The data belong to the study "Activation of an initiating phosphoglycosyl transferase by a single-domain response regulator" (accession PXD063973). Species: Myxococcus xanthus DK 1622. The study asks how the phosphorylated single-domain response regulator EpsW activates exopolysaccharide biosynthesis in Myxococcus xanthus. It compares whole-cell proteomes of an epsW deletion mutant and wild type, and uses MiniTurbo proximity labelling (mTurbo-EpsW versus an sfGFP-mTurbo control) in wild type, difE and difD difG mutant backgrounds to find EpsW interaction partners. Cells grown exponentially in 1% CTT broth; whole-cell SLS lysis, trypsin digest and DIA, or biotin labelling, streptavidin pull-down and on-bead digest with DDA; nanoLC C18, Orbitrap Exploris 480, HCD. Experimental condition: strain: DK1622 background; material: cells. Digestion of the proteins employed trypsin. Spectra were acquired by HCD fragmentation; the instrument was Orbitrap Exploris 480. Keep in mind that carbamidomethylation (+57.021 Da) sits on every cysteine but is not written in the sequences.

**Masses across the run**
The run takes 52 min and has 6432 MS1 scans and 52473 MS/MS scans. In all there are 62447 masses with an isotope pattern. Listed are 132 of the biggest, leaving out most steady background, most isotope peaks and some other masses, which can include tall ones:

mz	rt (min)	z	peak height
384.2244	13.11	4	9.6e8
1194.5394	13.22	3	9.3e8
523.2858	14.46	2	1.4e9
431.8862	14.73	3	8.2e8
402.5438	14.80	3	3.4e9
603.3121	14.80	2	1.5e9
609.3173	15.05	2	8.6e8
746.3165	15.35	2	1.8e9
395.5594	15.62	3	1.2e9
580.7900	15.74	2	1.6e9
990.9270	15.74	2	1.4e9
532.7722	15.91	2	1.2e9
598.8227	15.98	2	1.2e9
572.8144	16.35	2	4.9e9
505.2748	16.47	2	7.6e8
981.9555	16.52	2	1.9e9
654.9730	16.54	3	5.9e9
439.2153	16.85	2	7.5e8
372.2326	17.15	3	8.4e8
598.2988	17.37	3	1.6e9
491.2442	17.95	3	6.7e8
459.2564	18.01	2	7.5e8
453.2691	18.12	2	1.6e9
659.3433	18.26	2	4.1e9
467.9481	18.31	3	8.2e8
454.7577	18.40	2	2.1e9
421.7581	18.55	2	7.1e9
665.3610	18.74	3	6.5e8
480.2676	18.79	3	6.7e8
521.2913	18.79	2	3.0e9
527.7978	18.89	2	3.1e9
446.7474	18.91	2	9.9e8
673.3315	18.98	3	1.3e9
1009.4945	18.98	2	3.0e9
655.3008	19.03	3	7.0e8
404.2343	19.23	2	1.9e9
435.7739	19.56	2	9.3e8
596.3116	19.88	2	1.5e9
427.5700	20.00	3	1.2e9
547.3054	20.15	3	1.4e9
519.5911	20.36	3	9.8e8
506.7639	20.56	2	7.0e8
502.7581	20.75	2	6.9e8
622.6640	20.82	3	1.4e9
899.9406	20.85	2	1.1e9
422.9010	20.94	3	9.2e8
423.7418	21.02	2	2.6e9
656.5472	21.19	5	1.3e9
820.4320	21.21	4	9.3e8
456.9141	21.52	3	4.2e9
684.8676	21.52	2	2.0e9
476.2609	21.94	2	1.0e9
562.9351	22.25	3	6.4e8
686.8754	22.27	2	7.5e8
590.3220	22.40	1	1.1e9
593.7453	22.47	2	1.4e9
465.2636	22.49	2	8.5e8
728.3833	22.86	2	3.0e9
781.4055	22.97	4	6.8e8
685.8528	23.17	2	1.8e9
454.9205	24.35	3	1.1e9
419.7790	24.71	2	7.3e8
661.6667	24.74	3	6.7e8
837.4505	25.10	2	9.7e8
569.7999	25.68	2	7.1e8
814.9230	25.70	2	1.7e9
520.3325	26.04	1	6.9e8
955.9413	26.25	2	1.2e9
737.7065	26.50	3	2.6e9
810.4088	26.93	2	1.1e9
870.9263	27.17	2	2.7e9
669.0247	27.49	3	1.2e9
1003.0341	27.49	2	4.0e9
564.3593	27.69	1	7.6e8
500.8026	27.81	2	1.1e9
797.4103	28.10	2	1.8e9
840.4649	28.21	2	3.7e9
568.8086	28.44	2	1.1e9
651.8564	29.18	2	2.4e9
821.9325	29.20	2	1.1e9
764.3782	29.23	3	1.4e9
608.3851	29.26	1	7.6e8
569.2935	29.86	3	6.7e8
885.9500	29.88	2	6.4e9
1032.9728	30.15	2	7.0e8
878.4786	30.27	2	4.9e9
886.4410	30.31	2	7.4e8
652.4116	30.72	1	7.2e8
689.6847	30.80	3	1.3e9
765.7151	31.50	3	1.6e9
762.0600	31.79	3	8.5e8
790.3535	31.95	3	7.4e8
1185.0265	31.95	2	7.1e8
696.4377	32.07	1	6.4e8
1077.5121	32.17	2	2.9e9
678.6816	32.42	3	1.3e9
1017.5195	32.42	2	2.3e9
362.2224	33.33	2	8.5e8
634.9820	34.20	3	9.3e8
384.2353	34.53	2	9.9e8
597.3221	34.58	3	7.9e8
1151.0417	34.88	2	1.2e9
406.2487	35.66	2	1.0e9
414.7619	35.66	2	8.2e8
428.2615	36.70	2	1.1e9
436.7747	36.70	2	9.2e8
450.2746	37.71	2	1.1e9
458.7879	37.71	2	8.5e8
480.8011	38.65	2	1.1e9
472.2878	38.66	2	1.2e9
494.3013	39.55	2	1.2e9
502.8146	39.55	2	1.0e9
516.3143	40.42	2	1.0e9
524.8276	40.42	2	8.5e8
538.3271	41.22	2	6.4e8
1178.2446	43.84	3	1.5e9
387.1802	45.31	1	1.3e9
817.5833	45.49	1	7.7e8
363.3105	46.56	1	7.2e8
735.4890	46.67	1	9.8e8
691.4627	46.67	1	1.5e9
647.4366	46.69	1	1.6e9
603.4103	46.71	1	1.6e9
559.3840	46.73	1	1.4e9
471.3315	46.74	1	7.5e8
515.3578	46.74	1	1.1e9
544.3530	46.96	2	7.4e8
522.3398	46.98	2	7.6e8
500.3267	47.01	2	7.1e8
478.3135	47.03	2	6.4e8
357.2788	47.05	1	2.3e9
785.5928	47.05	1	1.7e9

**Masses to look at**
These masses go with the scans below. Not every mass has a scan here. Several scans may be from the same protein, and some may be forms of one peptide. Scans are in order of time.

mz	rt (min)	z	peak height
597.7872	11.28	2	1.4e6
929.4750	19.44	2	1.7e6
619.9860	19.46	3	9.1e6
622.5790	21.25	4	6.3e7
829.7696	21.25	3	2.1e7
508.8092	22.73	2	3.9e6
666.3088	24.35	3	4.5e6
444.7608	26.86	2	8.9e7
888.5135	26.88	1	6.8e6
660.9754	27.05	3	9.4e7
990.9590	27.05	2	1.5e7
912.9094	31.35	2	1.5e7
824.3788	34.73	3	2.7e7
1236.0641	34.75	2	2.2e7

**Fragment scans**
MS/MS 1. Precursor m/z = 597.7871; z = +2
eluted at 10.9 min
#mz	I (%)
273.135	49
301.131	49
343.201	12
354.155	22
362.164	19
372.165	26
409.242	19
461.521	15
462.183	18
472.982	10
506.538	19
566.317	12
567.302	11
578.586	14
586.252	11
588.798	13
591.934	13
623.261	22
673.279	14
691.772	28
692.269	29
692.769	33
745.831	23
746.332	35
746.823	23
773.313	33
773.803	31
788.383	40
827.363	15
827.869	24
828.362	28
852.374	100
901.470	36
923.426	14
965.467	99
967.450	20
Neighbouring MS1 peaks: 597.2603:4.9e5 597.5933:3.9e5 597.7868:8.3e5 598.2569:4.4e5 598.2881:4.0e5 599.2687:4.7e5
First choice: TQITQM(ox)AEEK
Assignment confidence: probable, 90%
From: Translation initiation factor IF-2 (infB, Q1DAM6)
Peaks accounted for:
623.261 → y5
852.374 → y7
965.467 → y8
343.201 → b3
788.383 → y7-CH4SO

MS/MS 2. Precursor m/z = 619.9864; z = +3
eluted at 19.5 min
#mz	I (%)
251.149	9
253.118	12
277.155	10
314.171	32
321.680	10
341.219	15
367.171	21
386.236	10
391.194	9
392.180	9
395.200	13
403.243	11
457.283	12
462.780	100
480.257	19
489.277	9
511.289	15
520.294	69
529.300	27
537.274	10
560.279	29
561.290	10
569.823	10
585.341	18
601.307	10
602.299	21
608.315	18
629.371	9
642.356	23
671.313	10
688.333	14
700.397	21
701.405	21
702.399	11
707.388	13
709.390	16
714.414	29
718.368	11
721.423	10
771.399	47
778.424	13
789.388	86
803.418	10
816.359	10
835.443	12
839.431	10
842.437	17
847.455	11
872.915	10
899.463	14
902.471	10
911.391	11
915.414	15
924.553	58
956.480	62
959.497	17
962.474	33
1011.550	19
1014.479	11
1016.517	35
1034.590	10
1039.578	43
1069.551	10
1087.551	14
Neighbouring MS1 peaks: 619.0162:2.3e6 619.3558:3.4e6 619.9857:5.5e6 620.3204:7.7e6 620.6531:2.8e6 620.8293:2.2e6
First choice: KASVAQGEAGGITQHIGAY
Assignment confidence: confident, 99%
From: Translation initiation factor IF-2 (infB, Q1DAM6)
Peaks accounted for:
253.118 → y2
560.279 → y5
688.333 → y6
789.388 → y7
395.200 → y7²⁺
902.471 → y8
959.497 → y9
480.257 → y9²⁺
1016.517 → y10
1087.551 → y11
386.236 → b4
457.283 → b5
585.341 → b6
642.356 → b7
321.680 → b7²⁺
771.399 → b8
842.437 → b9
899.463 → b10
956.480 → b11
1069.551 → b12
718.368 → b15²⁺
803.418 → b17²⁺
671.313 → y6-NH3
367.171 → int(TQH)

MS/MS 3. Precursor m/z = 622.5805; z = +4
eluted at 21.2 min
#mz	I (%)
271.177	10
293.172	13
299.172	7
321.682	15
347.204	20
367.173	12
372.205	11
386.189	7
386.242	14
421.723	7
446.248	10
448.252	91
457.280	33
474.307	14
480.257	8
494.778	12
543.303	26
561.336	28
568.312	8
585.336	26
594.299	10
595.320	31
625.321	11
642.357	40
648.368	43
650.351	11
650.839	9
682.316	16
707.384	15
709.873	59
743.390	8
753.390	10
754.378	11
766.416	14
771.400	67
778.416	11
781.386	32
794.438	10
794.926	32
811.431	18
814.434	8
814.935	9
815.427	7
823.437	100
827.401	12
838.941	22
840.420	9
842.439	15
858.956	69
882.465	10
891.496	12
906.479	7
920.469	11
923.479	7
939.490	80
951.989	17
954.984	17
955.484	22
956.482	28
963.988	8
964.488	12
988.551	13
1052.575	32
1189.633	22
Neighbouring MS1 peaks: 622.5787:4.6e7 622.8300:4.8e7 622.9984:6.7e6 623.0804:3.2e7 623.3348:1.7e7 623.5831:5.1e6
Against scan 2, the neutral mass is about 629.36 Da heavier. Shared peaks include that scan's b4, b5, b6, b7, b7²⁺, b8, b9 and b11. Shifted by that mass, divided by the ion's charge: scan 2's y2 to 882.465 (y8 here), y5 to 1189.633 (y11 here), y7²⁺ to 709.873 (y13²⁺ here), y9²⁺ to 794.926 (y15²⁺ here).
First choice: KASVAQGEAGGITQHIGAYSITTAR
Assignment confidence: confident, 99%
From: Translation initiation factor IF-2 (infB, Q1DAM6)
Peaks accounted for:
347.204 → y3
448.252 → y4
561.336 → y5
648.368 → y6
811.431 → y7
882.465 → y8
939.490 → y9
1052.575 → y10
1189.633 → y11
595.320 → y11²⁺
709.873 → y13²⁺
766.416 → y14²⁺
794.926 → y15²⁺
823.437 → y16²⁺
858.956 → y17²⁺
923.479 → y18²⁺
951.989 → y19²⁺
386.242 → b4
457.280 → b5
585.336 → b6
293.172 → b6²⁺
642.357 → b7
321.682 → b7²⁺
771.400 → b8
842.439 → b9
421.723 → b9²⁺
956.482 → b11
838.941 → b18²⁺
920.469 → b19²⁺
963.988 → b20²⁺
650.839 → y12-NH3²⁺
814.434 → y16-H2O²⁺
568.312 → b6-NH3
753.390 → b8-H2O
754.378 → b8-NH3
954.984 → b20-H2O²⁺
955.484 → b20-NH3²⁺
299.172 → int(VAQ)
367.173 → int(TQH)
480.257 → int(ITQH)
814.935 → y16-H2O²⁺ isotope
964.488 → b20²⁺ isotope
Probable second peptide in the scan: HASLTGDVPPPPAAPPDVK/3 at m/z 622.66, with b7 682.316, b8 781.386, y8 794.438, y9 891.496, y10 988.551

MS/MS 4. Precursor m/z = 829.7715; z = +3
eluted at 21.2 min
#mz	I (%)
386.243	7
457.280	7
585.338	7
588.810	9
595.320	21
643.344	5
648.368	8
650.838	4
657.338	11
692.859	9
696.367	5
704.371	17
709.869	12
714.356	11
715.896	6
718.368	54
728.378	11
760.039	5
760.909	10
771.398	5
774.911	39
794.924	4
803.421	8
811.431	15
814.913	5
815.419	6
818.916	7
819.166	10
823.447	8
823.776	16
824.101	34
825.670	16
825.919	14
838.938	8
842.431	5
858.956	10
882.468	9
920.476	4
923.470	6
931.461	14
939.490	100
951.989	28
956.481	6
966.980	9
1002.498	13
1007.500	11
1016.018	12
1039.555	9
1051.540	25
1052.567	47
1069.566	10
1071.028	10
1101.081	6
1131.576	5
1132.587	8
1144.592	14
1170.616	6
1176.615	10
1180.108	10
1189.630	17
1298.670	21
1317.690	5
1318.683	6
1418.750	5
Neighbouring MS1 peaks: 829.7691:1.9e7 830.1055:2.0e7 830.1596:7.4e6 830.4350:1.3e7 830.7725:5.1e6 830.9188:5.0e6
Same neutral mass as scan 3, at another charge and at about the same time. Shared peaks include scan 3's y11, y11²⁺, y13²⁺, y15²⁺, y16²⁺, y17²⁺, y18²⁺ and y19²⁺.
First choice: KASVAQGEAGGITQHIGAYSITTAR
Assignment confidence: confident, 99%
From: Translation initiation factor IF-2 (infB, Q1DAM6)
Peaks accounted for:
648.368 → y6
811.431 → y7
882.468 → y8
939.490 → y9
1052.567 → y10
1189.630 → y11
595.320 → y11²⁺
1317.690 → y12
1418.750 → y13
709.869 → y13²⁺
794.924 → y15²⁺
823.447 → y16²⁺
858.956 → y17²⁺
923.470 → y18²⁺
951.989 → y19²⁺
1016.018 → y20²⁺
1051.540 → y21²⁺
1101.081 → y22²⁺
1144.592 → y23²⁺
1180.108 → y24²⁺
386.243 → b4
457.280 → b5
585.338 → b6
771.398 → b8
842.431 → b9
956.481 → b11
1069.566 → b12
1170.616 → b13
1298.670 → b14
718.368 → b15²⁺
774.911 → b16²⁺
803.421 → b17²⁺
838.938 → b18²⁺
920.476 → b19²⁺
650.838 → y12-NH3²⁺
814.913 → y16-NH3²⁺
1007.500 → y20-NH3²⁺
823.776 → precursor-H2O³⁺
824.101 → precursor-NH3³⁺
815.419 → y16-NH3²⁺ isotope
1318.683 → y12 isotope

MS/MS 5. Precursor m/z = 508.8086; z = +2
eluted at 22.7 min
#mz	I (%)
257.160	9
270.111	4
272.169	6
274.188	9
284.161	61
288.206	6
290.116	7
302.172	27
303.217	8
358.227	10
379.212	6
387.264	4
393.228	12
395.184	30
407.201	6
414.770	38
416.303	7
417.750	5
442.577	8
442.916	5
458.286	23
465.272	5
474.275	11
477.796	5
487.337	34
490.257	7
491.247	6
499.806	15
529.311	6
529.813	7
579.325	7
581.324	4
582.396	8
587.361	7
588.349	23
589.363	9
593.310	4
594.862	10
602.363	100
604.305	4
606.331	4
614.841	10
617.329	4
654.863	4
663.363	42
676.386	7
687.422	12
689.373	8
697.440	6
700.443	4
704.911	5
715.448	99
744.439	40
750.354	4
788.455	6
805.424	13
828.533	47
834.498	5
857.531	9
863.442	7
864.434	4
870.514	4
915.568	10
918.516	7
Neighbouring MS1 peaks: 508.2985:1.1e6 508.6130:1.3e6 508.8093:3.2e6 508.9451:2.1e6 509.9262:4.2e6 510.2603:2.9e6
First choice: TSLLDAIRK
Assignment confidence: confident, 99%
From: Translation initiation factor IF-2 (infB, Q1DAM6)
Peaks accounted for:
303.217 → y2
416.303 → y3
487.337 → y4
602.363 → y5
715.448 → y6
358.227 → y6²⁺
828.533 → y7
414.770 → y7²⁺
915.568 → y8
458.286 → y8²⁺
302.172 → b3
870.514 → b8
697.440 → y6-H2O
284.161 → b3-H2O
499.806 → precursor-H2O²⁺

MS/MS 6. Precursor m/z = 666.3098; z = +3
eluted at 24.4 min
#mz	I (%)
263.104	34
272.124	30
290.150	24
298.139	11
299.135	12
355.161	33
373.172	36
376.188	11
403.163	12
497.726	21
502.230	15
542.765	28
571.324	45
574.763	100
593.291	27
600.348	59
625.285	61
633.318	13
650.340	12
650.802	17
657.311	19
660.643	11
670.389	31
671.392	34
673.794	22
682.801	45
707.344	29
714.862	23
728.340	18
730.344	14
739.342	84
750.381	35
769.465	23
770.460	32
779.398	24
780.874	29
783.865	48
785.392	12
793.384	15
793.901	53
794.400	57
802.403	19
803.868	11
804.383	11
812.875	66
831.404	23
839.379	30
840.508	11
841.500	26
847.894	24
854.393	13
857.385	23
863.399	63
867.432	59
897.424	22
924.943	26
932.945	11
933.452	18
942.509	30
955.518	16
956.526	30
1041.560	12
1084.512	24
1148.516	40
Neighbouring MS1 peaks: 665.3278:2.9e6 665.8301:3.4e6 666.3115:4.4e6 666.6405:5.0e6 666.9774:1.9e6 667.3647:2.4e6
First choice: GDVTFLDTPGHEAFTSM(ox)R
Assignment confidence: confident, 99%
From: Translation initiation factor IF-2 (infB, Q1DAM6)
Peaks accounted for:
728.340 → y6
857.385 → y7
497.726 → y8²⁺
1148.516 → y10
574.763 → y10²⁺
625.285 → y11²⁺
682.801 → y12²⁺
739.342 → y13²⁺
812.875 → y14²⁺
863.399 → y15²⁺
272.124 → b3
373.172 → b4
633.318 → b6
793.384 → y7-CH4SO
839.379 → y7-H2O
1084.512 → y10-CH4SO
542.765 → y10-CH4SO²⁺
593.291 → y11-CH4SO²⁺
650.802 → y12-CH4SO²⁺
673.794 → y12-H2O²⁺
707.344 → y13-CH4SO²⁺
780.874 → y14-CH4SO²⁺
803.868 → y14-H2O²⁺
831.404 → y15-CH4SO²⁺
854.393 → y15-H2O²⁺
355.161 → b4-H2O
502.230 → b5-H2O
730.344 → b7-H2O
376.188 → int(FLD)

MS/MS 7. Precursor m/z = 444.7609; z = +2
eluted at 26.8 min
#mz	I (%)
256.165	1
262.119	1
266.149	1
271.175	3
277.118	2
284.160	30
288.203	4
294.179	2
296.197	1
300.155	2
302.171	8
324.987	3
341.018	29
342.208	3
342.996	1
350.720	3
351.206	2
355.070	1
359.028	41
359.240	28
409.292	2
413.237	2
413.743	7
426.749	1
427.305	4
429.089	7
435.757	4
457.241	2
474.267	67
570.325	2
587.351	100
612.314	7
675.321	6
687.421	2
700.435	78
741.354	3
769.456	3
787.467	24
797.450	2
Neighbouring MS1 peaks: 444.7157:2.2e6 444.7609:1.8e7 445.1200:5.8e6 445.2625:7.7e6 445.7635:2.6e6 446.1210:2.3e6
Relative to scan 5, this peptide measures about 128.10 Da lighter. Shared peaks include that scan's b3. Shifted by that mass, divided by the ion's charge: scan 5's y3 to 288.203 (y2 here), y4 to 359.240 (y3 here), y5 to 474.267 (y4 here), y6 to 587.351 (y5 here), y6²⁺ to 294.179 (y5²⁺ here).
First choice: TSLLDAIR
Assignment confidence: confident, 99%
From: Translation initiation factor IF-2 (infB, Q1DAM6)
Peaks accounted for:
288.203 → y2
359.240 → y3
474.267 → y4
587.351 → y5
294.179 → y5²⁺
700.435 → y6
350.720 → y6²⁺
787.467 → y7
302.171 → b3
271.175 → y2-NH3
457.241 → y4-NH3
570.325 → y5-NH3
769.456 → y7-H2O
284.160 → b3-H2O
435.757 → precursor-H2O²⁺
300.155 → int(LDA)
413.237 → int(LLDA)

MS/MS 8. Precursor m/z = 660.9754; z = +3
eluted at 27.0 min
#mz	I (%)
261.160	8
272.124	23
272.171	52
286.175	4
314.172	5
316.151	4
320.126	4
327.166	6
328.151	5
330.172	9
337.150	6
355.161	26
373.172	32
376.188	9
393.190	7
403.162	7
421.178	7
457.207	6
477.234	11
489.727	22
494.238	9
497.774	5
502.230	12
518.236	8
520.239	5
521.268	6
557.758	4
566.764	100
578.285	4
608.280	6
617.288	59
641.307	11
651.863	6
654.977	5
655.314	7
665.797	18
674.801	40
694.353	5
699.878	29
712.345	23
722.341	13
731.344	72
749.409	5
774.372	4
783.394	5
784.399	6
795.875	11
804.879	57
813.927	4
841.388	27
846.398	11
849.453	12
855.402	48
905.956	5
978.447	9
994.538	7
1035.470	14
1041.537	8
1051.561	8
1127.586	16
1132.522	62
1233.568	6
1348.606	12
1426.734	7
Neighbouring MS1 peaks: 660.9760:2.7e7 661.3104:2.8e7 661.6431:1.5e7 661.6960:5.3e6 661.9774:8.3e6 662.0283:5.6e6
Relative to scan 6, this peptide measures about 16.00 Da lighter. Shared peaks include scan 6's b3 and b4. Shifted by that mass, divided by the ion's charge: scan 6's y6 to 712.345, y7 to 841.388, y8²⁺ to 489.727, y10 to 1132.522, y10²⁺ to 566.764.
First choice: GDVTFLDTPGHEAFTSMR
Assignment confidence: confident, 99%
From: Translation initiation factor IF-2 (infB, Q1DAM6)
Peaks accounted for:
393.190 → y3
494.238 → y4
641.307 → y5
712.345 → y6
841.388 → y7
978.447 → y8
489.727 → y8²⁺
1035.470 → y9
518.236 → y9²⁺
1132.522 → y10
566.764 → y10²⁺
1233.568 → y11
617.288 → y11²⁺
1348.606 → y12
674.801 → y12²⁺
731.344 → y13²⁺
804.879 → y14²⁺
855.402 → y15²⁺
272.124 → b3
373.172 → b4
520.239 → b5
557.758 → y10-H2O²⁺
608.280 → y11-H2O²⁺
665.797 → y12-H2O²⁺
722.341 → y13-H2O²⁺
795.875 → y14-H2O²⁺
846.398 → y15-H2O²⁺
355.161 → b4-H2O
502.230 → b5-H2O
654.977 → precursor-H2O³⁺
261.160 → int(FL)
316.151 → int(DVT)
320.126 → int(TSM)
376.188 → int(FLD)
477.234 → int(TFLD)
655.314 → precursor-H2O³⁺ isotope

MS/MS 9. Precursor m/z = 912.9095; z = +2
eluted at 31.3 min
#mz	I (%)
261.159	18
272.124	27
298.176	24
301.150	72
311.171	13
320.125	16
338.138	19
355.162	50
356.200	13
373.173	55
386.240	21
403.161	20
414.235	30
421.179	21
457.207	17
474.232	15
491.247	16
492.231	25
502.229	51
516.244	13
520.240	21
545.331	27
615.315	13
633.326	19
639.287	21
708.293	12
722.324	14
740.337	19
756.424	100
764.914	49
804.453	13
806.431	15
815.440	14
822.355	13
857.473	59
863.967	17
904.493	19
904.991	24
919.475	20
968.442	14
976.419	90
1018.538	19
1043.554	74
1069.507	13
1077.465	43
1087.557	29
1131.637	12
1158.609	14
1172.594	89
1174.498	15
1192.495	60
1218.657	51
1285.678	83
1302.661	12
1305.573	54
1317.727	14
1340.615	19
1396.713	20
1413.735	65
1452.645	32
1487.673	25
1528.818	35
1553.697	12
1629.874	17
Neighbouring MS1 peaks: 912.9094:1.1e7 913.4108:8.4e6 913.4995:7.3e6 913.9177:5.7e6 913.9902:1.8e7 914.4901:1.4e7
Against scan 8, the neutral mass is about 156.10 Da lighter. The peaks in common include scan 8's b3, b4 and b5. Moved by the same mass: that scan's y4 to 338.138 (y3 here), y10 to 976.419 (y9 here), y11 to 1077.465 (y10 here), y12 to 1192.495 (y11 here).
First choice: GDVTFLDTPGHEAFTSM
Assignment confidence: confident, 99%
From: Translation initiation factor IF-2 (infB, Q1DAM6)
Peaks accounted for:
338.138 → y3
976.419 → y9
1077.465 → y10
1192.495 → y11
1305.573 → y12
1452.645 → y13
1553.697 → y14
272.124 → b3
373.173 → b4
520.240 → b5
633.326 → b6
1340.615 → b13
1487.673 → b14
320.125 → y3-H2O
355.162 → b4-H2O
502.229 → b5-H2O
615.315 → b6-H2O
639.287 → int(PGHEAF)

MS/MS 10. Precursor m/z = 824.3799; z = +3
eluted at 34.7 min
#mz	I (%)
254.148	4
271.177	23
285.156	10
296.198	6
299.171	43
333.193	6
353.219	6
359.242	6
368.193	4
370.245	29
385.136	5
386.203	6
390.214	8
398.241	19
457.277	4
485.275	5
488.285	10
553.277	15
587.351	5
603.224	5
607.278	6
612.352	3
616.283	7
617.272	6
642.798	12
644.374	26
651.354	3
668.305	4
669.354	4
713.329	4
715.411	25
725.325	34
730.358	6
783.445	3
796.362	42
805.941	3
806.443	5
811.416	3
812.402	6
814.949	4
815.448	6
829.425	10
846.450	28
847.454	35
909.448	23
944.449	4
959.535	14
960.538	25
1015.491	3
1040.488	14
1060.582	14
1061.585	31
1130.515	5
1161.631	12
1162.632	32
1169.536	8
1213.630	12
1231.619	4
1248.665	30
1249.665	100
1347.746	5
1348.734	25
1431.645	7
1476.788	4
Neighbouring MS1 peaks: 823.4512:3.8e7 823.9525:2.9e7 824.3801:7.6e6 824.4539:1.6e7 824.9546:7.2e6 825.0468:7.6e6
First choice: MATANQLVDADTAEMIAGDYGWK
Assignment confidence: confident, 99%
From: Translation initiation factor IF-2 (infB, Q1DAM6)
Peaks accounted for:
333.193 → y2
390.214 → y3
553.277 → y4
668.305 → y5
725.325 → y6
796.362 → y7
909.448 → y8
1040.488 → y9
1169.536 → y10
617.272 → b6
730.358 → b7
829.425 → b8
944.449 → b9
1015.491 → b10
1130.515 → b11
1431.645 → b14
713.329 → b7-NH3
811.416 → b8-H2O
812.402 → b8-NH3

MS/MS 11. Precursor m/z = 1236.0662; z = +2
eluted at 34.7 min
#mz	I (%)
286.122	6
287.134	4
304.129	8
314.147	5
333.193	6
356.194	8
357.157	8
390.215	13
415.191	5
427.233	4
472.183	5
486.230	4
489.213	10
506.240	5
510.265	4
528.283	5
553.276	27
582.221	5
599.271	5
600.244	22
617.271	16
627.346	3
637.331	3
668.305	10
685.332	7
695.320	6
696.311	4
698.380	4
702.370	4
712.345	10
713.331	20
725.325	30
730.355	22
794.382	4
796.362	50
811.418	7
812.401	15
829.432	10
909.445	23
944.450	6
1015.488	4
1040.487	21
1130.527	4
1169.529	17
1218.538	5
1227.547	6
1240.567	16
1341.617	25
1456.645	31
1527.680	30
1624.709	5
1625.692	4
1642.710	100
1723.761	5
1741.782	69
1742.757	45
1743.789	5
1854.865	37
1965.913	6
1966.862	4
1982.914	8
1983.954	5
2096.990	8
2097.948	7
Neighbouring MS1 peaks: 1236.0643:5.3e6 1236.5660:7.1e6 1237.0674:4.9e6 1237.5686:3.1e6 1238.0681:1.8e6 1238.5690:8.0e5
The same neutral mass as scan 10, at another charge and at about the same time. The peaks in common include that scan's y3, y4, y5, y6, y7, y8, y9 and y10.
First choice: MATANQLVDADTAEMIAGDYGWK
Assignment confidence: confident, 99%
From: Translation initiation factor IF-2 (infB, Q1DAM6)
Peaks accounted for:
333.193 → y2
390.215 → y3
553.276 → y4
668.305 → y5
725.325 → y6
796.362 → y7
909.445 → y8
1040.487 → y9
1169.529 → y10
1240.567 → y11
1341.617 → y12
1456.645 → y13
1527.680 → y14
1642.710 → y15
1741.782 → y16
1854.865 → y17
1982.914 → y18
304.129 → b3
489.213 → b5
617.271 → b6
730.355 → b7
829.432 → b8
944.450 → b9
1015.488 → b10
1130.527 → b11
1624.709 → y15-H2O
1625.692 → y15-NH3
1723.761 → y16-H2O
286.122 → b3-H2O
357.157 → b4-H2O
472.183 → b5-NH3
600.244 → b6-NH3
712.345 → b7-H2O
713.331 → b7-NH3
811.418 → b8-H2O
812.401 → b8-NH3
1227.547 → precursor-NH3²⁺
287.134 → int(TAN)
314.147 → int(ANQ)
356.194 → int(NQL)
415.191 → int(TANQ)
427.233 → int(ANQL)

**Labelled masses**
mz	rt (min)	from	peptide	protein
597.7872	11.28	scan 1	TQITQM(ox)AEEK	infB
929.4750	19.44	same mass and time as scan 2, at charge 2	KASVAQGEAGGITQHIGAY	infB
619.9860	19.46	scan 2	KASVAQGEAGGITQHIGAY	infB
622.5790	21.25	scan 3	KASVAQGEAGGITQHIGAYSITTAR	infB
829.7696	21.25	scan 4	KASVAQGEAGGITQHIGAYSITTAR	infB
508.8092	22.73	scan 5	TSLLDAIRK	infB
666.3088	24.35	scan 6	GDVTFLDTPGHEAFTSM(ox)R	infB
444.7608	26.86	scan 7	TSLLDAIR	infB
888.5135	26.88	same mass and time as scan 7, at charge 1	TSLLDAIR	infB
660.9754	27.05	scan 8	GDVTFLDTPGHEAFTSMR	infB
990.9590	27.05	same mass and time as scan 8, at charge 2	GDVTFLDTPGHEAFTSMR	infB
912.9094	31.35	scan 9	GDVTFLDTPGHEAFTSM	infB
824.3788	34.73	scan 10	MATANQLVDADTAEMIAGDYGWK	infB
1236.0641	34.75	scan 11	MATANQLVDADTAEMIAGDYGWK	infB

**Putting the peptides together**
- Scans 1, 2, 3, 4, 5, 6, 7, 8, 9, 10 and 11: 8 peptides of Translation initiation factor IF-2 (infB, Q1DAM6). These scans cover residues 480-489, 524-546 and 586-636 of its 1072 residues.